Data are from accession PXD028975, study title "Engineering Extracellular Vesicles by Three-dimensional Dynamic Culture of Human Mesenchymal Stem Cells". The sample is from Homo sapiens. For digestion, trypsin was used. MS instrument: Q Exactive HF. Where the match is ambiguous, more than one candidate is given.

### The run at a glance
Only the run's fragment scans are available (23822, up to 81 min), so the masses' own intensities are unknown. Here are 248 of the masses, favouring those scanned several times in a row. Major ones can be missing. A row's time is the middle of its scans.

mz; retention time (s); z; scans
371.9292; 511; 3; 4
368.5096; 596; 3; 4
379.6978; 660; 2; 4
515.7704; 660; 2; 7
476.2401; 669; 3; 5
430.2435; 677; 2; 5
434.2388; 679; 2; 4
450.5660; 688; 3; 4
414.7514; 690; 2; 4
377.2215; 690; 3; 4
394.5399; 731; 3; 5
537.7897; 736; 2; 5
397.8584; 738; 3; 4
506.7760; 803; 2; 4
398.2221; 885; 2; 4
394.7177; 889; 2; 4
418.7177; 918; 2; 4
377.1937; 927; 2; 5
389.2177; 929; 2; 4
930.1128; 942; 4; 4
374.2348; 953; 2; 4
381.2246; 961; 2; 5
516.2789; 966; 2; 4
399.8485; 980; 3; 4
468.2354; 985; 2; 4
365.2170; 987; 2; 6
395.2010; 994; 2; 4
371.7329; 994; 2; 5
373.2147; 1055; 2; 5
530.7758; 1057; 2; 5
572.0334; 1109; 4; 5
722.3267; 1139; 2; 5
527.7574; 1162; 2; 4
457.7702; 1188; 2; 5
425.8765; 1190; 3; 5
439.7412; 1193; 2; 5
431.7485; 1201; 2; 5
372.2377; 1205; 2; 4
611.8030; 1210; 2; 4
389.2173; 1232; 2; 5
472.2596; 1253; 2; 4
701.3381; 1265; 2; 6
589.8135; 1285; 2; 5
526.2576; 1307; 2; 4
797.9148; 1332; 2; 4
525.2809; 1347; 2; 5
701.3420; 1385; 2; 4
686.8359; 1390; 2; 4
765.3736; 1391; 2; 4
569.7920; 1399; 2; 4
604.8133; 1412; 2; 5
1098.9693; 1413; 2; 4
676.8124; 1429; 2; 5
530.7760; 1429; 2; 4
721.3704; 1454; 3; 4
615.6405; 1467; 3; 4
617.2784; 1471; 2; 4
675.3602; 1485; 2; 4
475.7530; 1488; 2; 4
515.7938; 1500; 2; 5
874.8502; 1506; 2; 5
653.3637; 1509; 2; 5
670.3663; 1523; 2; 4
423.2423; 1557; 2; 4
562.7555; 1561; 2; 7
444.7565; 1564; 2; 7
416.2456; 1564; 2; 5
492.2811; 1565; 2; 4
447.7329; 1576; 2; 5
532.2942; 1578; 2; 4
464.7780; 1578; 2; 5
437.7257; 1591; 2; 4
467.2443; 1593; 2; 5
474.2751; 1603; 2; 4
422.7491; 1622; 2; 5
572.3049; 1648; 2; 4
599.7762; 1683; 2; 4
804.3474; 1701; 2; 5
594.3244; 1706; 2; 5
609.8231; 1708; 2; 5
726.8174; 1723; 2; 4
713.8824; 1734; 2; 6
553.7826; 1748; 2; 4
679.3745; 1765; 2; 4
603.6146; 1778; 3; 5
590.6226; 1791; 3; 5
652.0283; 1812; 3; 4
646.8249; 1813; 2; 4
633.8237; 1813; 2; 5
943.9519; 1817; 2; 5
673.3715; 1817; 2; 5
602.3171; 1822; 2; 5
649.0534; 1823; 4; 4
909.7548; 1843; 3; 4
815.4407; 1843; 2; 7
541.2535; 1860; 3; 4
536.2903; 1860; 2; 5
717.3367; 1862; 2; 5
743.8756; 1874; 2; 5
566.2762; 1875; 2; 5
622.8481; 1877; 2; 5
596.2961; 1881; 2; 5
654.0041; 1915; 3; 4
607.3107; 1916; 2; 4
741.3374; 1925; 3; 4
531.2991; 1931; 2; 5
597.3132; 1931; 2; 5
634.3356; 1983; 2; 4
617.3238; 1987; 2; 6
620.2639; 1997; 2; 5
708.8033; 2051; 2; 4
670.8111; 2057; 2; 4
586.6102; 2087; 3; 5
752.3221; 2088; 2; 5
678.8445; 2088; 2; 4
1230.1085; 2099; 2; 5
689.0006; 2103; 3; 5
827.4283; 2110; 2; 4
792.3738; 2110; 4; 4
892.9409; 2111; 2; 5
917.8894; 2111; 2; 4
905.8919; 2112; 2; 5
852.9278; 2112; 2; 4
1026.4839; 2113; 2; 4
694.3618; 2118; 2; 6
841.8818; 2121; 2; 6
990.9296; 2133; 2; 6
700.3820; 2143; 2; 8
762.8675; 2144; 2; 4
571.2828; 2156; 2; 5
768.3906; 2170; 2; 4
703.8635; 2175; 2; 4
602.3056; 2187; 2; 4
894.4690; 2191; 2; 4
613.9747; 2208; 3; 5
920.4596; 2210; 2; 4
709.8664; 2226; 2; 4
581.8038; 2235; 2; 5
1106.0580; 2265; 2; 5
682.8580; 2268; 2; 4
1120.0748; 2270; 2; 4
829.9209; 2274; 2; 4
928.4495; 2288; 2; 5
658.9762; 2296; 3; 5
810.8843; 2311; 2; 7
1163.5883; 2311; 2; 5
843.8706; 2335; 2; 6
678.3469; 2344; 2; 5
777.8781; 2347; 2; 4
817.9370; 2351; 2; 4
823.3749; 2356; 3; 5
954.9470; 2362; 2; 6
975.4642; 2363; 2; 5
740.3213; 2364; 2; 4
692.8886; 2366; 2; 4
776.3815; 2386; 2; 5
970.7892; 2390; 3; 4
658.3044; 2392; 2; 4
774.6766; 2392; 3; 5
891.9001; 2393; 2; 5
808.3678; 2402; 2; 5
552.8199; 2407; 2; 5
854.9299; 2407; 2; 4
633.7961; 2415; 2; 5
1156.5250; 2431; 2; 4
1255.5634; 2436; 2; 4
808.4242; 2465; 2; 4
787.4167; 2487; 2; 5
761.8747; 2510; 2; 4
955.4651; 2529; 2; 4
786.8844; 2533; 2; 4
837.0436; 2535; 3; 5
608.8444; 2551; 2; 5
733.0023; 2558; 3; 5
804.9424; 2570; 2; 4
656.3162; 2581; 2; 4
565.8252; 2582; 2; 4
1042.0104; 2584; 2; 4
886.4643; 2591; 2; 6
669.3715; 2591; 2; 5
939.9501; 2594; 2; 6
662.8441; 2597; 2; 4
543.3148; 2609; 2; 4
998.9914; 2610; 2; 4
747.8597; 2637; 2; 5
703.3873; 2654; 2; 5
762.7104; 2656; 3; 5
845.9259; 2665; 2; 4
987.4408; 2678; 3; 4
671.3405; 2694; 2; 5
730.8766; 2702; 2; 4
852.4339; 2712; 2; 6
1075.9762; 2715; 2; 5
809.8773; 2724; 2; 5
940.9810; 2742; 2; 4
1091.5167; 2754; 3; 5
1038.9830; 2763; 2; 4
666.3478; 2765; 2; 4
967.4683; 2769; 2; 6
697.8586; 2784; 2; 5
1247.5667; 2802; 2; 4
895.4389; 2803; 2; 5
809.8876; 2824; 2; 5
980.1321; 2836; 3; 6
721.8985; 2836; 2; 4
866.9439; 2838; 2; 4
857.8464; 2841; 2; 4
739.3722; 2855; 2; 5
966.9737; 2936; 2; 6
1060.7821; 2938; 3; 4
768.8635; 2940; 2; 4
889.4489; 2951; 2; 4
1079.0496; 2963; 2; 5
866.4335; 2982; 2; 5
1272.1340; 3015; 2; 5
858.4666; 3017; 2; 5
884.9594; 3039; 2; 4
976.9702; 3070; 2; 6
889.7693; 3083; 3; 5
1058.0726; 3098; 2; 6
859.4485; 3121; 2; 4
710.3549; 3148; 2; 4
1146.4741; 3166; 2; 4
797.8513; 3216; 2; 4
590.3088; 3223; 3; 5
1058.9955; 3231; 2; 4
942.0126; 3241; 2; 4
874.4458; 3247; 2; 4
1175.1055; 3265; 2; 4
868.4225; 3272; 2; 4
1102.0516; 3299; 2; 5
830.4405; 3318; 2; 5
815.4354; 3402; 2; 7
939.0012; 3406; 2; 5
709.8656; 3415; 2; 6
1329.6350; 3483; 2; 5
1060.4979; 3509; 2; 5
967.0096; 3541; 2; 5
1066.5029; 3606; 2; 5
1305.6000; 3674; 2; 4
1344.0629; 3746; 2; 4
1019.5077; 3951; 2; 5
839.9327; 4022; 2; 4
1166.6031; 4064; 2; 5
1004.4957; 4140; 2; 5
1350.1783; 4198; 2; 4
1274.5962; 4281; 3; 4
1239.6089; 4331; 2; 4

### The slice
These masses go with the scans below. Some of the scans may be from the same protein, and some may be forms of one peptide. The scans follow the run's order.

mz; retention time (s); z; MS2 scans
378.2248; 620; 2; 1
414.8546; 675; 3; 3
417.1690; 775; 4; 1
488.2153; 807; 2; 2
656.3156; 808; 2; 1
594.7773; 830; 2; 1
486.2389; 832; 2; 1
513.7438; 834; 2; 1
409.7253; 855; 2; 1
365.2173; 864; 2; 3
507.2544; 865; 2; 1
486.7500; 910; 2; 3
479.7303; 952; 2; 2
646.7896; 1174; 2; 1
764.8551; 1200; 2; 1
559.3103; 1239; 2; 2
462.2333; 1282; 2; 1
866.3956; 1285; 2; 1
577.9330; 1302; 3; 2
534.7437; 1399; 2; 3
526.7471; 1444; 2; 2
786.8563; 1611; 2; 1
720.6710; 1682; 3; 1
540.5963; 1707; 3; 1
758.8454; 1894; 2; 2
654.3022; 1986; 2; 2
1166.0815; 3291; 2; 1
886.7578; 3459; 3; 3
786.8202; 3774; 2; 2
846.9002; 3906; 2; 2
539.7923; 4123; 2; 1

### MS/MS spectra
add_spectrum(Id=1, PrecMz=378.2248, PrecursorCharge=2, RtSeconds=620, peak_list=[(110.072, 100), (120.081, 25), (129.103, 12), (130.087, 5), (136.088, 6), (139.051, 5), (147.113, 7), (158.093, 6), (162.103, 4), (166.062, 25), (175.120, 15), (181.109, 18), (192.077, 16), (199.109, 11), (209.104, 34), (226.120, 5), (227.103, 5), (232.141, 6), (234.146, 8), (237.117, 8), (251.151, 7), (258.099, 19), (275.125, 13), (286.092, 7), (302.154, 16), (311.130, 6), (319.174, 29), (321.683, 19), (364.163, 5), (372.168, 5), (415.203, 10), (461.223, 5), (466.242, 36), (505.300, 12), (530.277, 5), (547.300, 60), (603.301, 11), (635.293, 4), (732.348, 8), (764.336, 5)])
Match: IHASISK
Certainty: 95%
Alternative assignments: n/a
From: Hemicentin-1 (HMCN1, Q96RW7)
Fragment matches: 110.07 [immonium H], 129.10 [y1-H2O], 130.09 [y1-NH3], 147.11 [y1], 234.15 [y2], 251.15 [b2], 321.68 [y6++], 505.30 [y5]

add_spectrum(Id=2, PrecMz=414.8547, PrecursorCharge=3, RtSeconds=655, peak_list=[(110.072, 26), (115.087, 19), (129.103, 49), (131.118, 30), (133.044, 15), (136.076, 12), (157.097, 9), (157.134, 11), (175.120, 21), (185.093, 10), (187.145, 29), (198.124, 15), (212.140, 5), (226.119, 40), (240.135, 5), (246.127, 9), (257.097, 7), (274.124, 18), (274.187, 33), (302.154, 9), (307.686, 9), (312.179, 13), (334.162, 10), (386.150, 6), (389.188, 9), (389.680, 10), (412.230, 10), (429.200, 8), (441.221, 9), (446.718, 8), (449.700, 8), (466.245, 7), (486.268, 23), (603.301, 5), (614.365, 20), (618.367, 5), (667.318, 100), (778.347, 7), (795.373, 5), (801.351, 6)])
Match: LAC[+57.0215]PGAC[+57.0215]SGHGR
Certainty: 90%
Alternative assignments: n/a
From: Tenascin-N (TNN, Q9UQP3)
Fragment matches: 110.07 [immonium H], 133.04 [immonium C(cam)], 157.13 [a2], 175.12 [y1], 449.70 [y9++], 801.35 [y8]

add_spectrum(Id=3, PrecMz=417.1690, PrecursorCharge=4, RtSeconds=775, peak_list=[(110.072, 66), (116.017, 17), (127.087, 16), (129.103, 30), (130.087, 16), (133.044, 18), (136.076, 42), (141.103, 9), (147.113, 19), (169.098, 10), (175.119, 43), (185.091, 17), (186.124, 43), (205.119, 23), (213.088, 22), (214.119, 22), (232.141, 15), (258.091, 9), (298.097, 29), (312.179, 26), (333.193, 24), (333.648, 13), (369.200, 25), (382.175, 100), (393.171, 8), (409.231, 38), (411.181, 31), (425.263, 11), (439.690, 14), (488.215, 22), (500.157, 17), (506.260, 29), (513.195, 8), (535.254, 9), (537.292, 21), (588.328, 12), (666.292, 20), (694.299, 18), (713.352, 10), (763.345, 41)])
Match: NVDDC[+57.0215]SPDPC[+57.0215]HHGR
Certainty: 99%
Alternative assignments: n/a
From: Neurogenic locus notch homolog protein 3 (NOTCH3, Q9UM47)
Fragment matches: 110.07 [immonium H], 133.04 [immonium C(cam)], 175.12 [y1], 185.09 [SP internal], 186.12 [a2], 213.09 [PD internal], 214.12 [b2], 232.14 [y2], 258.09 [PC[+57.0215] internal], 298.10 [C[+57.0215]H internal], 333.65 [y5++], 369.20 [y3], 382.18 [y6++], 439.69 [y7++], 488.22 [y8++], 506.26 [y4], 666.29 [y5], 763.35 [y6]

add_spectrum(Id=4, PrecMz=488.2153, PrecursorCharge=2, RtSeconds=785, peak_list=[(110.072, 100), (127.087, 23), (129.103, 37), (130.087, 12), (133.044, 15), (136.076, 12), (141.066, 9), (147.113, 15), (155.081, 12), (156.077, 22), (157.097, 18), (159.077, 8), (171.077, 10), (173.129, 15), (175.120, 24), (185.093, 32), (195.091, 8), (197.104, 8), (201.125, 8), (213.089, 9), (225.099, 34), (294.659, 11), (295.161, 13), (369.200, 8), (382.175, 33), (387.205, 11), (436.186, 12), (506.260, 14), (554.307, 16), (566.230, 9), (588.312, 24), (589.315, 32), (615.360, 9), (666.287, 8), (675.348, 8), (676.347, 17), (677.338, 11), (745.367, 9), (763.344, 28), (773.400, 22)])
Against scan 3, the neutral mass is about 690.23 Da lighter. Shared peaks include scan 3's y1, y3, y4, y5, y6 and y6++.
Match: PDPC[+57.0215]HHGR
Certainty: 99%
Alternative assignments: n/a
From: Neurogenic locus notch homolog protein 3 (NOTCH3, Q9UM47)
Fragment matches: 110.07 [immonium H], 133.04 [immonium C(cam)], 175.12 [y1], 185.09 [a2], 213.09 [b2], 369.20 [y3], 382.18 [y6++], 506.26 [y4], 666.29 [y5], 763.34 [y6]

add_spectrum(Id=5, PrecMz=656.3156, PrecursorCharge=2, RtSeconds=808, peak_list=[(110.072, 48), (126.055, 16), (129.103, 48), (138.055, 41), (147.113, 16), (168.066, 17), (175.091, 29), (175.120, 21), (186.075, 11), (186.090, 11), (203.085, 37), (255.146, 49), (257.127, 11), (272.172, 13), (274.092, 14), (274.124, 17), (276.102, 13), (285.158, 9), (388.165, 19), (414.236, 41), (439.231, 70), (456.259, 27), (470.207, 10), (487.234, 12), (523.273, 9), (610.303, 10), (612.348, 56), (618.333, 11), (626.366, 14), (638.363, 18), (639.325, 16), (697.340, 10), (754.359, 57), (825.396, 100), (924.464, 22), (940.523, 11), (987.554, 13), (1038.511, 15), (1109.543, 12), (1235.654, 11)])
Match: MAANVAGSSSTSTK
Certainty: 99%
Alternative assignments: n/a
From: Hemicentin-1 (HMCN1, Q96RW7)
Fragment matches: 129.10 [y1-H2O], 147.11 [y1], 175.09 [a2], 203.09 [b2], 257.13 [AAN internal], 274.12 [b3], 285.16 [ANV internal], 388.17 [b4], 470.21 [b5-NH3], 487.23 [b5], 523.27 [y5], 610.30 [y6], 697.34 [y7], 754.36 [y8], 825.40 [y9], 924.46 [y10], 1038.51 [y11], 1109.54 [y12]

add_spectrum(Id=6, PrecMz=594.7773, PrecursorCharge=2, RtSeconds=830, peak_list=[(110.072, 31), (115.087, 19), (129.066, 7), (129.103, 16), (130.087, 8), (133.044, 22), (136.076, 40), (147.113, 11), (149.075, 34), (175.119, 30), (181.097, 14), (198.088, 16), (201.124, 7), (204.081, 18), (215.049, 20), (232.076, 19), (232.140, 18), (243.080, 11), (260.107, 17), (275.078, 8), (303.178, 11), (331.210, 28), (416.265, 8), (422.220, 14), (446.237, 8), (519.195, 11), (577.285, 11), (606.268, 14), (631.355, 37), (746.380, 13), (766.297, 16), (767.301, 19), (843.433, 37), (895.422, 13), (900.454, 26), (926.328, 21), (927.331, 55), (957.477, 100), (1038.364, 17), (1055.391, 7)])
Match: AC[+57.0215]GGPDSQIQR
Certainty: 99%
Alternative assignments: n/a
From: Hemicentin-1 (HMCN1, Q96RW7)
Fragment matches: 133.04 [immonium C(cam)], 175.12 [y1], 204.08 [a2], 232.08 [b2], 303.18 [y2], 416.27 [y3], 422.22 [y7++], 631.36 [y5], 746.38 [y6], 843.43 [y7], 900.45 [y8], 957.48 [y9]

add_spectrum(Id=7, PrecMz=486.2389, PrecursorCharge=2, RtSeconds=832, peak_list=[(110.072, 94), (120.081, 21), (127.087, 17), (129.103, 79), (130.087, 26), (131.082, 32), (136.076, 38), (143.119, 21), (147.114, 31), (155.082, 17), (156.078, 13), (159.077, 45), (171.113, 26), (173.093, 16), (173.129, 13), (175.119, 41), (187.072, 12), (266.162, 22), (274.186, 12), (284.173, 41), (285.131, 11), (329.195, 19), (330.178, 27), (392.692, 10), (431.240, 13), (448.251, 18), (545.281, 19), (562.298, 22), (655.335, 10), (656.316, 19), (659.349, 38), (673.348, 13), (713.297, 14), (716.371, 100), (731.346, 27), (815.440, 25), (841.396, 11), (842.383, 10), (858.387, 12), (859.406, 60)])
Match: IDYNHPGR
Certainty: 60%
Alternative assignments: something else (40%)
From: CXADR-like membrane protein (CLMP, Q9H6B4), if the peptide is right
Fragment matches: 110.07 [immonium H], 136.08 [immonium Y], 175.12 [y1], 329.20 [y3], 858.39 [y7]

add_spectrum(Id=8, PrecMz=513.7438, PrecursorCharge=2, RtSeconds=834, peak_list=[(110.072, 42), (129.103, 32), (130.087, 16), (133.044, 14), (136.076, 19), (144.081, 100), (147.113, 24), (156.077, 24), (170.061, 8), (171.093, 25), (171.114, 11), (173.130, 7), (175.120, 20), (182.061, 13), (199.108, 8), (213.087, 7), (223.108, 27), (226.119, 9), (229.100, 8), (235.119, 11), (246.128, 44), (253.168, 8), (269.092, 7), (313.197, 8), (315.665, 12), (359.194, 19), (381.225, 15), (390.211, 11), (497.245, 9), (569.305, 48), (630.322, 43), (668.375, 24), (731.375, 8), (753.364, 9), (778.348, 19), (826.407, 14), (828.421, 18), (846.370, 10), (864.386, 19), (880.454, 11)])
Match: C[+57.0215]LNNQQLH
Certainty: 35%
Alternative assignments: something else (65%)
From: Complement component C6 (C6, P13671), if the peptide is right
Fragment matches: 110.07 [immonium H], 133.04 [a1], 156.08 [y1], 246.13 [a2], 753.36 [y6]

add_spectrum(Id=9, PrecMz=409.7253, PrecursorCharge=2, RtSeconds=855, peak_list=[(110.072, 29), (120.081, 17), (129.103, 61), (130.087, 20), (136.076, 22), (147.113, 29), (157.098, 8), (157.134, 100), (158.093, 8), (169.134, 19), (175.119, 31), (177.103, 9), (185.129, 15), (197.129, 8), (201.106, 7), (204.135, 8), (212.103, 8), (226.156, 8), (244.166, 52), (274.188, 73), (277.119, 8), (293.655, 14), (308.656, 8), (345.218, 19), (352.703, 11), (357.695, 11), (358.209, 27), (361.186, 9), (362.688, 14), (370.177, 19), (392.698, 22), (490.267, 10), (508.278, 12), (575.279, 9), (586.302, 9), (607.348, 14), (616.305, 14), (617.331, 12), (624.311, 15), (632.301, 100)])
Match: NPVYTPK
Certainty: 99%
Alternative assignments: n/a
From: Ectonucleotide pyrophosphatase/phosphodiesterase family member 1 (ENPP1, P22413)
Fragment matches: 129.10 [y1-H2O], 130.09 [y1-NH3], 136.08 [immonium Y], 147.11 [y1], 212.10 [b2], 226.16 [y2-H2O], 244.17 [y2], 345.22 [y3], 352.70 [y6++], 490.27 [y4-H2O], 508.28 [y4], 575.28 [b5], 607.35 [y5]

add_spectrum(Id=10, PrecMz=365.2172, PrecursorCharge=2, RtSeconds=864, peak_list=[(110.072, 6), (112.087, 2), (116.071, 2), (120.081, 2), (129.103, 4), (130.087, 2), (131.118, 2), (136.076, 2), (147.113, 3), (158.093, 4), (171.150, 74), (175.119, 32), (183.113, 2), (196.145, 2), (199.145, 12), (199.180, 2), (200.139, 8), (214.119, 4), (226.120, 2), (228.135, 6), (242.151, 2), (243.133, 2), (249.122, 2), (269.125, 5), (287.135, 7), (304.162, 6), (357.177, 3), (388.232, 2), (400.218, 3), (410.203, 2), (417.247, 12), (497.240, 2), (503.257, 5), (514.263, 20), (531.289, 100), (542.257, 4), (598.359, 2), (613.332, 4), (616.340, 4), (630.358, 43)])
Match: VVGGGGVGK
Certainty: 98%
Alternative assignments: n/a
From: Ras-related protein R-Ras (RRAS, P10301) (or a close relative)
Fragment matches: 129.10 [y1-H2O], 130.09 [y1-NH3], 147.11 [y1], 171.15 [a2], 199.15 [b2], 214.12 [VGG internal], 400.22 [y5-NH3], 417.25 [y5], 514.26 [y7-NH3], 531.29 [y7], 613.33 [y8-NH3], 630.36 [y8]

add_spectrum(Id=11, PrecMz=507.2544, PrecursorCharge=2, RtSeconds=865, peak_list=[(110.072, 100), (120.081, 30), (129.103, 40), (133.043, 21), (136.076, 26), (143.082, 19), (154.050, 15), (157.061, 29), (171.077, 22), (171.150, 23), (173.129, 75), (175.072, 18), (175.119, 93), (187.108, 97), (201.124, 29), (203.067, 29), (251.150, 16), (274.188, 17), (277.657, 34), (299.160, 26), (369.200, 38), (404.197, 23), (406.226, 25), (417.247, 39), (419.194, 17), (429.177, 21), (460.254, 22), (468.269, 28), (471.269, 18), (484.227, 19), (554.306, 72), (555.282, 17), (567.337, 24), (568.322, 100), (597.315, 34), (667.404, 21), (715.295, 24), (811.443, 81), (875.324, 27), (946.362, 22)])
Match: SDGSLHIER
Certainty: 99%
Alternative assignments: n/a
From: Hemicentin-1 (HMCN1, Q96RW7)
Fragment matches: 110.07 [immonium H], 175.07 [a2], 175.12 [y1], 203.07 [b2], 277.66 [y4++], 369.20 [y6-NH3++], 406.23 [y7++], 417.25 [y3], 554.31 [y4], 811.44 [y7]

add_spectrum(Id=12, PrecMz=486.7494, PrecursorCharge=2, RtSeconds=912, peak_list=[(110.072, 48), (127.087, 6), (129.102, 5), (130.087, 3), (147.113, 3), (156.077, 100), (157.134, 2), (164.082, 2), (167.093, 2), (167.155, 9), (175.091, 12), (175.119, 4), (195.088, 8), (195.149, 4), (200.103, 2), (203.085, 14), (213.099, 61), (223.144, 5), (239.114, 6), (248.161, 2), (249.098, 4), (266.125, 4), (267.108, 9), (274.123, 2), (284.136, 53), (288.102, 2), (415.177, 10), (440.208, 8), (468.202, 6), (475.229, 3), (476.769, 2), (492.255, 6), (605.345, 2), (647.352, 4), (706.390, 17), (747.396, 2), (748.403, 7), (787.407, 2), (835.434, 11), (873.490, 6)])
Match: HETLPYGR
Certainty: 99%
Alternative assignments: n/a
From: Ectonucleotide pyrophosphatase/phosphodiesterase family member 1 (ENPP1, P22413)
Fragment matches: 110.07 [immonium H], 175.12 [y1], 239.11 [a2], 249.10 [b2-H2O], 267.11 [b2], 475.23 [y4-NH3], 492.26 [y4], 605.35 [y5], 706.39 [y6], 835.43 [y7]

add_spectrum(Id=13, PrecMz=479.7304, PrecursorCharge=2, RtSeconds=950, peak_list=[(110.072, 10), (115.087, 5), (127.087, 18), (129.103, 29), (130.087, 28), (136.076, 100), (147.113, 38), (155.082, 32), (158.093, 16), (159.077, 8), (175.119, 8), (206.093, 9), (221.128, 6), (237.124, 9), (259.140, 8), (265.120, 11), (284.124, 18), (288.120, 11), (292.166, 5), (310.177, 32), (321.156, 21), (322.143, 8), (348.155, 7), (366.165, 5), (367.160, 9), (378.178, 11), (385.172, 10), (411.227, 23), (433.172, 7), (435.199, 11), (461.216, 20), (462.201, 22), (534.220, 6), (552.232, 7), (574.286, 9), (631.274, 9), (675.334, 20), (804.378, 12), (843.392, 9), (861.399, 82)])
Match: PGETYTYK
Certainty: 99%
Alternative assignments: n/a
From: Coagulation factor V (F5, P12259)
Fragment matches: 127.09 [a2], 129.10 [y1-H2O], 130.09 [y1-NH3], 136.08 [immonium Y], 147.11 [y1], 155.08 [b2], 237.12 [TY-CO internal], 265.12 [TY internal], 284.12 [b3], 288.12 [GET internal], 292.17 [y2-H2O], 310.18 [y2], 348.16 [TYT-H2O internal], 366.17 [TYT internal], 367.16 [b4-H2O], 385.17 [b4], 411.23 [y3], 574.29 [y4], 631.27 [b6-H2O], 675.33 [y5], 804.38 [y6], 843.39 [y7-H2O], 861.40 [y7]

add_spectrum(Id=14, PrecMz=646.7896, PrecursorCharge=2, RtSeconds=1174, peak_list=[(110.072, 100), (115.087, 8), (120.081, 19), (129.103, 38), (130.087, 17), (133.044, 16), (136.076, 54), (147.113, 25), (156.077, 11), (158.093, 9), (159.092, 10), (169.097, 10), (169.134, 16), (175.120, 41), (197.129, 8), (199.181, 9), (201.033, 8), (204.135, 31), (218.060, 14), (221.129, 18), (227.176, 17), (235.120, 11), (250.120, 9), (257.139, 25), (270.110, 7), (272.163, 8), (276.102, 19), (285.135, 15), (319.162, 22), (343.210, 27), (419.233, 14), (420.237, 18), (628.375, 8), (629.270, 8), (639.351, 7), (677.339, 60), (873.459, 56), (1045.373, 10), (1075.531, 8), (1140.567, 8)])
Match: GC[+57.0215]SDPVPQYGGR
Certainty: 90%
Alternative assignments: n/a
From: Hemicentin-1 (HMCN1, Q96RW7)
Fragment matches: 133.04 [immonium C(cam)], 136.08 [immonium Y], 158.09 [y1-NH3], 175.12 [y1], 218.06 [b2], 677.34 [y6], 873.46 [y8]

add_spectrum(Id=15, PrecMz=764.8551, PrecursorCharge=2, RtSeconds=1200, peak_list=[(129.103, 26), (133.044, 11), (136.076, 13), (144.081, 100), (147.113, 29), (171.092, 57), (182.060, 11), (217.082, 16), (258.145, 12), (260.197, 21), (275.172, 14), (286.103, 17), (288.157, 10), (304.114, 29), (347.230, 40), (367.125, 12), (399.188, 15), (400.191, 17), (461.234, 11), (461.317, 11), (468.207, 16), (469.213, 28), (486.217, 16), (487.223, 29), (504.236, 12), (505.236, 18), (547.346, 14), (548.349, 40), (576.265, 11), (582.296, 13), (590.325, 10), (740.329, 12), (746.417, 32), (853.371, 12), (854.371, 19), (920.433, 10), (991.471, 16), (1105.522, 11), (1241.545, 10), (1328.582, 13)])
Match: YTC[+57.0215]IASNEAGEVSK
Certainty: 90%
Alternative assignments: n/a
From: Hemicentin-1 (HMCN1, Q96RW7)
Fragment matches: 129.10 [y1-H2O], 133.04 [immonium C(cam)], 136.08 [immonium Y], 147.11 [y1], 590.33 [y6], 920.43 [y9], 991.47 [y10]

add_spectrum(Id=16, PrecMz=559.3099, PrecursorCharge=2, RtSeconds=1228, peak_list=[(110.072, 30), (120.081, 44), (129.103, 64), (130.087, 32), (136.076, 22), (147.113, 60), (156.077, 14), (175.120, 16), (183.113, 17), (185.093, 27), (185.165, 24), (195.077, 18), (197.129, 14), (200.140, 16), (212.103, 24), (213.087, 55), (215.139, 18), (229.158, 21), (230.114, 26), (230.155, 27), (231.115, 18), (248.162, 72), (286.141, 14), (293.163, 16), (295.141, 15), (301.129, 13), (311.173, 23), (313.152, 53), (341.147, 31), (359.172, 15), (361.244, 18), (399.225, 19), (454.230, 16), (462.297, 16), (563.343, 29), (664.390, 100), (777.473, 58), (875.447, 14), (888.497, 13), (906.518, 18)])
Match: QTRHFSTLK
Certainty: 35%
Alternative assignments: something else (65%)
From: Chromodomain-helicase-DNA-binding protein 8 (CHD8, Q9HCK8), if the peptide is right
Fragment matches: 110.07 [immonium H], 120.08 [immonium F], 129.10 [y1-H2O], 130.09 [y1-NH3], 147.11 [y1], 212.10 [b2-H2O], 213.09 [b2-NH3], 230.11 [b2], 361.24 [y3], 888.50 [y7]

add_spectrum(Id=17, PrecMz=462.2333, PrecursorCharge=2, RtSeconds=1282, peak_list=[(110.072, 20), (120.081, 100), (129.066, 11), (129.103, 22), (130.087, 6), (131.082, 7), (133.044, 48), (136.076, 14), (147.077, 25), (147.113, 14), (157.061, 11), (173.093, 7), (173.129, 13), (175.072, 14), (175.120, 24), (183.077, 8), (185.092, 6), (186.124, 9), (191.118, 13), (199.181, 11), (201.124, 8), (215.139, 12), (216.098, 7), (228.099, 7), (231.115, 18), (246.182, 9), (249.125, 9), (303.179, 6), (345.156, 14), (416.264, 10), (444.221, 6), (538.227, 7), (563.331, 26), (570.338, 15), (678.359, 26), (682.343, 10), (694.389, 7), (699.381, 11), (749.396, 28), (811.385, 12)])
Match: SSADFLQR
Certainty: 99%
Alternative assignments: n/a
From: Neurogenic locus notch homolog protein 3 (NOTCH3, Q9UM47)
Fragment matches: 120.08 [immonium F], 147.08 [a2], 157.06 [b2-H2O], 175.07 [b2], 175.12 [y1], 228.10 [b3-H2O], 303.18 [y2], 416.26 [y3], 563.33 [y4], 678.36 [y5], 749.40 [y6]

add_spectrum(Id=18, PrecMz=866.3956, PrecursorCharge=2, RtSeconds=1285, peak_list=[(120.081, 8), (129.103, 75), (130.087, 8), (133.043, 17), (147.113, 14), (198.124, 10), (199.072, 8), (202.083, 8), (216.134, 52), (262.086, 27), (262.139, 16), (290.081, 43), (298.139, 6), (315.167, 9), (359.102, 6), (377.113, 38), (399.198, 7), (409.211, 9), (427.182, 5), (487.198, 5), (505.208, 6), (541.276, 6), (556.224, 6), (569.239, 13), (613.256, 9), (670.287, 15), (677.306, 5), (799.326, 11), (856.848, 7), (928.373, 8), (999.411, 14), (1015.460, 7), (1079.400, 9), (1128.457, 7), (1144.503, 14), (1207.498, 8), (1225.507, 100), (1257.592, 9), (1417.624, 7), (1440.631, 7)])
Match: NSLC[+57.0215]IENSC[+57.0215]IAAHDK
Certainty: 99%
Alternative assignments: n/a
From: Transforming growth factor-beta-induced protein ig-h3 (TGFBI, Q15582)
Fragment matches: 129.10 [y1-H2O], 130.09 [y1-NH3], 133.04 [immonium C(cam)], 147.11 [y1], 202.08 [b2], 262.14 [y2], 298.14 [b3-NH3], 315.17 [b3], 399.20 [y3], 541.28 [y5], 1015.46 [y9], 1144.50 [y10], 1257.59 [y11], 1417.62 [y12]

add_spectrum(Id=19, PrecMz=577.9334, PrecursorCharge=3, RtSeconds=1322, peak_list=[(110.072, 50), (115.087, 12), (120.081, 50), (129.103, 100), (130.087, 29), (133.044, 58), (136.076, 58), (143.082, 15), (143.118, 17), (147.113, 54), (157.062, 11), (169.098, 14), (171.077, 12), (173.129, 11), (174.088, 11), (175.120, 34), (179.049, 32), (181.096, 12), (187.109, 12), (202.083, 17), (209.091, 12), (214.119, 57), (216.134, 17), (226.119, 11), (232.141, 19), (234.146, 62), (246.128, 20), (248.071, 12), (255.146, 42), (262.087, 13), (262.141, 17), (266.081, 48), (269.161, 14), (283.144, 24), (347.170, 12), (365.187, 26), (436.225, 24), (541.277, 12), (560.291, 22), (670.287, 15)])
Same neutral mass as scan 18, at another charge. The peaks in common include scan 18's b2, y1, y2 and y5.
Match: NSLC[+57.0215]IENSC[+57.0215]IAAHDK
Certainty: 90%
Alternative assignments: n/a
From: Transforming growth factor-beta-induced protein ig-h3 (TGFBI, Q15582)
Fragment matches: 110.07 [immonium H], 129.10 [y1-H2O], 130.09 [y1-NH3], 133.04 [immonium C(cam)], 147.11 [y1], 174.09 [a2], 202.08 [b2], 262.14 [y2], 541.28 [y5]

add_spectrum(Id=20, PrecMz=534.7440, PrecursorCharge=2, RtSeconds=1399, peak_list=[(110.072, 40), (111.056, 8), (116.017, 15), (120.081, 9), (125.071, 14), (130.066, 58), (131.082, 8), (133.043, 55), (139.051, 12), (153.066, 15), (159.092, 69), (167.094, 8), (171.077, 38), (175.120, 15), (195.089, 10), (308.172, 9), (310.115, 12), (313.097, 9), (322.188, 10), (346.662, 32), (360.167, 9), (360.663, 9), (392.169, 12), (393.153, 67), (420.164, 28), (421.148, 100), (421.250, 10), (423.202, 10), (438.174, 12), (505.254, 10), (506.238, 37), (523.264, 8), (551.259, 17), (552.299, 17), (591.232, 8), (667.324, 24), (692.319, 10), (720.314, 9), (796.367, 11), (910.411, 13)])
Match: GTNEDMVFR
Certainty: 99%
Alternative assignments: n/a
From: EGF-like repeat and discoidin I-like domain-containing protein 3 (EDIL3, O43854)
Fragment matches: 120.08 [immonium F], 131.08 [a2], 175.12 [y1], 322.19 [y2], 506.24 [y8++], 552.30 [y4], 667.32 [y5], 796.37 [y6], 910.41 [y7]

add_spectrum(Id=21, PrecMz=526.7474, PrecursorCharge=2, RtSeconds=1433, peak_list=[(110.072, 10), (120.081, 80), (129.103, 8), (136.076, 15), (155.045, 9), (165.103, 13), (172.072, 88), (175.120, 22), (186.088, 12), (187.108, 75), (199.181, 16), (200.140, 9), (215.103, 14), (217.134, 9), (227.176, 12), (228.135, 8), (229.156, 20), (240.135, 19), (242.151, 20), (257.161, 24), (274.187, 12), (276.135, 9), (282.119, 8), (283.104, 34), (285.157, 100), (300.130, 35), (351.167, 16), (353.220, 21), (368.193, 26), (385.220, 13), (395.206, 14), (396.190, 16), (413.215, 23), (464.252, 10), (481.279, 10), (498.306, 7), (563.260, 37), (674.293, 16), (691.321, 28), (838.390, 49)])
Match: DVFQC[+57.0215]EVR
Certainty: 99%
Alternative assignments: n/a
From: Glia-derived nexin (SERPINE2, P07093)
Fragment matches: 120.08 [immonium F], 175.12 [y1], 187.11 [a2], 215.10 [b2], 257.16 [y2-NH3], 274.19 [y2], 385.22 [y3-H2O], 563.26 [y4], 674.29 [y5-NH3], 691.32 [y5], 838.39 [y6]

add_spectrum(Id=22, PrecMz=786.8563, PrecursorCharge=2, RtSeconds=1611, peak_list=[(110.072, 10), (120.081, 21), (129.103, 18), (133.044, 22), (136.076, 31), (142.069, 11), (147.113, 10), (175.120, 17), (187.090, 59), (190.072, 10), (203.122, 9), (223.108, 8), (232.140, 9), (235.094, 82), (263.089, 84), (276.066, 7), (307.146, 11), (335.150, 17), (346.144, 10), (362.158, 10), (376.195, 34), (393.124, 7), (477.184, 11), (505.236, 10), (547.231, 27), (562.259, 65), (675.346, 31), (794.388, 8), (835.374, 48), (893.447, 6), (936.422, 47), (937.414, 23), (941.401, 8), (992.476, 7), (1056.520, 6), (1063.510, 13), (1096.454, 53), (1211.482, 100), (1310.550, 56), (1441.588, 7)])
Match: YSC[+57.0215]VATNEAGEMIK
Certainty: 60%
Alternative assignments: something else (40%)
From: Hemicentin-1 (HMCN1, Q96RW7), if the peptide is right
Fragment matches: 129.10 [y1-H2O], 133.04 [immonium C(cam)], 136.08 [immonium Y], 147.11 [y1], 223.11 [a2], 393.12 [b3-H2O], 992.48 [y9], 1063.51 [y10]

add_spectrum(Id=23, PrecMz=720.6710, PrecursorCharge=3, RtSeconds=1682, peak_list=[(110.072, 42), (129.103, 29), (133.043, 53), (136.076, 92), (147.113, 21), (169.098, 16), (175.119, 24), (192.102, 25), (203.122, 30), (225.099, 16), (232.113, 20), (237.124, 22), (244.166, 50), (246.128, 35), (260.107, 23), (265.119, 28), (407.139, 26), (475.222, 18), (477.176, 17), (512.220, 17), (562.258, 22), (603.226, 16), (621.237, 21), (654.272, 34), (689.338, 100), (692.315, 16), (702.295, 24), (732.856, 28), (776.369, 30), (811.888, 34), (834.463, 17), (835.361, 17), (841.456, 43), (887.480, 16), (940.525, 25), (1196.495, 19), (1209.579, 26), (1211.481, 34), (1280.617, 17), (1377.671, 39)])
Match: YTC[+57.0215]LASSPAGDDDKEYLVR
Certainty: 90%
Alternative assignments: n/a
From: Hemicentin-1 (HMCN1, Q96RW7)
Fragment matches: 133.04 [immonium C(cam)], 136.08 [immonium Y], 175.12 [y1], 237.12 [a2], 265.12 [b2], 407.14 [b3-H2O], 689.34 [y12++], 732.86 [y13++], 776.37 [y14++], 811.89 [y15++], 1209.58 [y10], 1280.62 [y11], 1377.67 [y12]

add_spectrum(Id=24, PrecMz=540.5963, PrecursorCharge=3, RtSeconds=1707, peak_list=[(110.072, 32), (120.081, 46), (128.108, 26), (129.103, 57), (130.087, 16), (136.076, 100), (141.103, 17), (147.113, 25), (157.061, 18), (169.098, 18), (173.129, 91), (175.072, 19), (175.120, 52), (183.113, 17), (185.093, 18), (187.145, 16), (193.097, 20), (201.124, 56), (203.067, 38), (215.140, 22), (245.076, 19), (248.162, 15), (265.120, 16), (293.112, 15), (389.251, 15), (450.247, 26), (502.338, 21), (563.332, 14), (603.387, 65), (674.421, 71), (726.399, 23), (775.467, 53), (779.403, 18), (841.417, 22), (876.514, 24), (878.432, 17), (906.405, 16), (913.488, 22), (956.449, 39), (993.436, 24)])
Match: VTGYDKDDYLFQR
Certainty: 99%
Alternative assignments: n/a
From: Hemicentin-1 (HMCN1, Q96RW7)
Fragment matches: 120.08 [immonium F], 136.08 [immonium Y], 173.13 [a2], 175.12 [y1], 183.11 [b2-H2O], 201.12 [b2], 450.25 [y3], 563.33 [y4], 726.40 [y5], 841.42 [y6], 956.45 [y7]

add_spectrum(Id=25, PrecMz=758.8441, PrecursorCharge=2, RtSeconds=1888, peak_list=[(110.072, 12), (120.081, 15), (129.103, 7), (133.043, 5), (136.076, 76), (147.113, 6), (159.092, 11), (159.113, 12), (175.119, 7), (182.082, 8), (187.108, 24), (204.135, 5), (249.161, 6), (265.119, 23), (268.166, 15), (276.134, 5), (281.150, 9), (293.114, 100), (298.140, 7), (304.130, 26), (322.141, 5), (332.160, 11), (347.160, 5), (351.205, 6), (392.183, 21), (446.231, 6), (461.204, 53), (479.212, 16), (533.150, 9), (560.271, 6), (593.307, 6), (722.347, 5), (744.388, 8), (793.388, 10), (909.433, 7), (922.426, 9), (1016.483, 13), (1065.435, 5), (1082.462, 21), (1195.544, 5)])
Match: GTYIC[+57.0215]EAENQFGK
Certainty: 99%
Alternative assignments: n/a
From: Hemicentin-1 (HMCN1, Q96RW7)
Fragment matches: 120.08 [immonium F], 129.10 [y1-H2O], 133.04 [immonium C(cam)], 136.08 [immonium Y], 147.11 [y1], 187.11 [y2-NH3], 204.14 [y2], 304.13 [b3-H2O], 322.14 [b3], 351.21 [y3], 593.31 [y5], 722.35 [y6], 793.39 [y7], 922.43 [y8], 1065.44 [y9-NH3], 1082.46 [y9], 1195.54 [y10]

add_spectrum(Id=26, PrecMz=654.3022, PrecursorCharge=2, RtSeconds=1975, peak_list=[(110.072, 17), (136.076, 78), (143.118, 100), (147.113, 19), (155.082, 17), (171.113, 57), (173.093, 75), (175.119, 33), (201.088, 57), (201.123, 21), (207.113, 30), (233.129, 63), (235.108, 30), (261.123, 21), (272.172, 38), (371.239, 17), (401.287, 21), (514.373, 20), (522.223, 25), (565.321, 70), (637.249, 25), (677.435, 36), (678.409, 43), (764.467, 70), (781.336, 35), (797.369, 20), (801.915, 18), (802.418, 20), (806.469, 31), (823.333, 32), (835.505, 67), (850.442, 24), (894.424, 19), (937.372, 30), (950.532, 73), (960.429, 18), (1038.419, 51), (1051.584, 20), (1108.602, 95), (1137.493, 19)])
Match: GIVTNWDDMEK
Certainty: 99%
Alternative assignments: n/a
From: Actin, cytoplasmic 2 (ACTG1, P63261) (or a close relative)
Fragment matches: 143.12 [a2], 147.11 [y1], 171.11 [b2], 522.22 [y4], 637.25 [y5], 823.33 [y6], 937.37 [y7], 1038.42 [y8], 1137.49 [y9]

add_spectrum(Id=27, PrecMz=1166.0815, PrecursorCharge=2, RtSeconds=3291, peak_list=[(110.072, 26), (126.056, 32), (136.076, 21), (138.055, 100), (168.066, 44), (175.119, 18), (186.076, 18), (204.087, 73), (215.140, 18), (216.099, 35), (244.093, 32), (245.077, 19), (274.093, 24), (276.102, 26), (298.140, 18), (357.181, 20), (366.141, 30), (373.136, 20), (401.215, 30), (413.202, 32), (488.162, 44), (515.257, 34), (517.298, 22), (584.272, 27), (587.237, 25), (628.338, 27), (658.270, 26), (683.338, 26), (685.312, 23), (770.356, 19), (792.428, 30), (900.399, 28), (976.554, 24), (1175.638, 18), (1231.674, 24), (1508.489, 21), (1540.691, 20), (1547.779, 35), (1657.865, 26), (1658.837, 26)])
Match: AGIDEAQVEQDAQALFQAGELK
Certainty: 90%
Alternative assignments: n/a
From: Annexin A5 (ANXA5, P08758)
Fragment matches: 357.18 [b4], 517.30 [y5], 628.34 [y6-NH3], 685.31 [b7], 792.43 [y7], 976.55 [y9], 1175.64 [y11], 1547.78 [y14]

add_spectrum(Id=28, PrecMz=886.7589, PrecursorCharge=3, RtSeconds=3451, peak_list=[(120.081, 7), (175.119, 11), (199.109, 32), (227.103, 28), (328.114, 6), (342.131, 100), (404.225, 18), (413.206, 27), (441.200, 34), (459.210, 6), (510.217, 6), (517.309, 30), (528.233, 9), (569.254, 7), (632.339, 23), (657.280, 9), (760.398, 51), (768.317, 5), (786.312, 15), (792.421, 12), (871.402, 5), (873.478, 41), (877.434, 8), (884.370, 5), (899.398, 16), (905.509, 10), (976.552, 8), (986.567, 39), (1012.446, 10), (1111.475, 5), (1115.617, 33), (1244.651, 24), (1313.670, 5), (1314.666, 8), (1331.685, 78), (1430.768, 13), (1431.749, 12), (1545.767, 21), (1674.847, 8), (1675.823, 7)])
Match: DPDAGIDEAQVEQDAQALFQAGELK
Certainty: 90%
Alternative assignments: n/a
From: Annexin A5 (ANXA5, P08758)
Fragment matches: 120.08 [immonium F], 328.11 [b3], 569.25 [b6], 792.42 [y7], 884.37 [b9], 905.51 [y8], 976.55 [y9], 1111.48 [b11]

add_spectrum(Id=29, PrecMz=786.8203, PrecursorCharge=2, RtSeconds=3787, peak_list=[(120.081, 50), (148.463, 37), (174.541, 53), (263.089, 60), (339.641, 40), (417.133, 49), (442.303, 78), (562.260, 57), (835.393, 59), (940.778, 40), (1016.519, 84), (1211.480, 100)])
Match: EYINEC[+57.0215]DSDYHK
Certainty: 60%
Alternative assignments: something else (40%)
From: Ubiquitin carboxyl-terminal hydrolase 9Y (USP9Y, O00507), if the peptide is right
Fragment matches: 562.26 [y4]

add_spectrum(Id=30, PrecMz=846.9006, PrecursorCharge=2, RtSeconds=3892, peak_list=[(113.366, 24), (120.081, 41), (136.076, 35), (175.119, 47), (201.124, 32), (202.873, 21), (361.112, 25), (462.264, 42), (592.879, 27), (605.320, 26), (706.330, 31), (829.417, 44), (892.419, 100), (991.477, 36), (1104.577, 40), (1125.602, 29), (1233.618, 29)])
Match: none found

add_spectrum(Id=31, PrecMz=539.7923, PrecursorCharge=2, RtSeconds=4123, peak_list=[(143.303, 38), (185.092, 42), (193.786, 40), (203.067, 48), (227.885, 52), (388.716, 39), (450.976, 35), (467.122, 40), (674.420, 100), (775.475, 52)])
Match: DSTTLGKAGTK
Certainty: 90%
Alternative assignments: n/a
From: Transcription factor Sp7 (SP7, Q8TDD2)
Fragment matches: 203.07 [b2], 674.42 [y7], 775.48 [y8]

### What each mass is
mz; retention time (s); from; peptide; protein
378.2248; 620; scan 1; IHASISK; HMCN1
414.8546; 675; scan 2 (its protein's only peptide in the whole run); LAC[+57.0215]PGAC[+57.0215]SGHGR; TNN (rests on one peptide)
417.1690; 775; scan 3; NVDDC[+57.0215]SPDPC[+57.0215]HHGR; NOTCH3
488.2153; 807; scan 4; PDPC[+57.0215]HHGR; NOTCH3
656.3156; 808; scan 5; MAANVAGSSSTSTK; HMCN1
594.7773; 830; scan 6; AC[+57.0215]GGPDSQIQR; HMCN1
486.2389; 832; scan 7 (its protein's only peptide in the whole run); IDYNHPGR (uncertain); CLMP, if the peptide is right (rests on one peptide)
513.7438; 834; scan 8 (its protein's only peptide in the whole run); C[+57.0215]LNNQQLH (only a guess); C6, if the peptide is right (rests on one peptide)
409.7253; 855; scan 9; NPVYTPK; ENPP1
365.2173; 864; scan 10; VVGGGGVGK; RRAS (or a close relative)
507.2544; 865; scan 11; SDGSLHIER; HMCN1
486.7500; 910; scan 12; HETLPYGR; ENPP1
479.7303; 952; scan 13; PGETYTYK; F5
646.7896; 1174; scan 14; GC[+57.0215]SDPVPQYGGR; HMCN1
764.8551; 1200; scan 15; YTC[+57.0215]IASNEAGEVSK; HMCN1
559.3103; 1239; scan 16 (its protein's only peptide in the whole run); QTRHFSTLK (only a guess); CHD8, if the peptide is right (rests on one peptide)
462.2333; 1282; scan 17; SSADFLQR; NOTCH3
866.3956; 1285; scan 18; NSLC[+57.0215]IENSC[+57.0215]IAAHDK; TGFBI
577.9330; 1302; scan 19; NSLC[+57.0215]IENSC[+57.0215]IAAHDK; TGFBI
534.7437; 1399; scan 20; GTNEDMVFR; EDIL3
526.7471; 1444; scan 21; DVFQC[+57.0215]EVR; SERPINE2
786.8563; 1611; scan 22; YSC[+57.0215]VATNEAGEMIK (uncertain); HMCN1, if the peptide is right
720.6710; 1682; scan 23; YTC[+57.0215]LASSPAGDDDKEYLVR; HMCN1
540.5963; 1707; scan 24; VTGYDKDDYLFQR; HMCN1
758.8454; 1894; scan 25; GTYIC[+57.0215]EAENQFGK; HMCN1
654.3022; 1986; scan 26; GIVTNWDDMEK; ACTG1 (or a close relative)
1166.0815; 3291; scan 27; AGIDEAQVEQDAQALFQAGELK; ANXA5
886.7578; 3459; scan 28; DPDAGIDEAQVEQDAQALFQAGELK; ANXA5
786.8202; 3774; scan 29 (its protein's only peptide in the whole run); EYINEC[+57.0215]DSDYHK (uncertain); USP9Y, if the peptide is right (rests on one peptide)
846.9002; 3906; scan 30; unlabelled; -
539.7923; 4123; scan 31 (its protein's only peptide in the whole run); DSTTLGKAGTK; SP7 (rests on one peptide)

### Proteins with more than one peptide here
- Scans 1, 5, 6, 11, 14, 15, 23, 24 and 25: 9 peptides of Hemicentin-1 (HMCN1, Q96RW7). These scans cover residues 405-417, 863-875, 941-949, 3504-3517, 3597-3615, 4149-4162, 4726-4737, 4795-4805 and 5079-5085 of its 5635 residues. Scan 22 may belong here too.
- Scans 3, 4 and 17: 3 peptides of Neurogenic locus notch homolog protein 3 (NOTCH3, Q9UM47). These scans cover residues 545-558 and 1527-1534 of its 2321 residues.
- Scans 9 and 12: 2 peptides of Ectonucleotide pyrophosphatase/phosphodiesterase family member 1 (ENPP1, P22413). These scans cover residues 597-603 and 654-661 of its 925 residues.
- Scans 27 and 28: 2 peptides of Annexin A5 (ANXA5, P08758). These scans cover residues 162-186 of its 320 residues.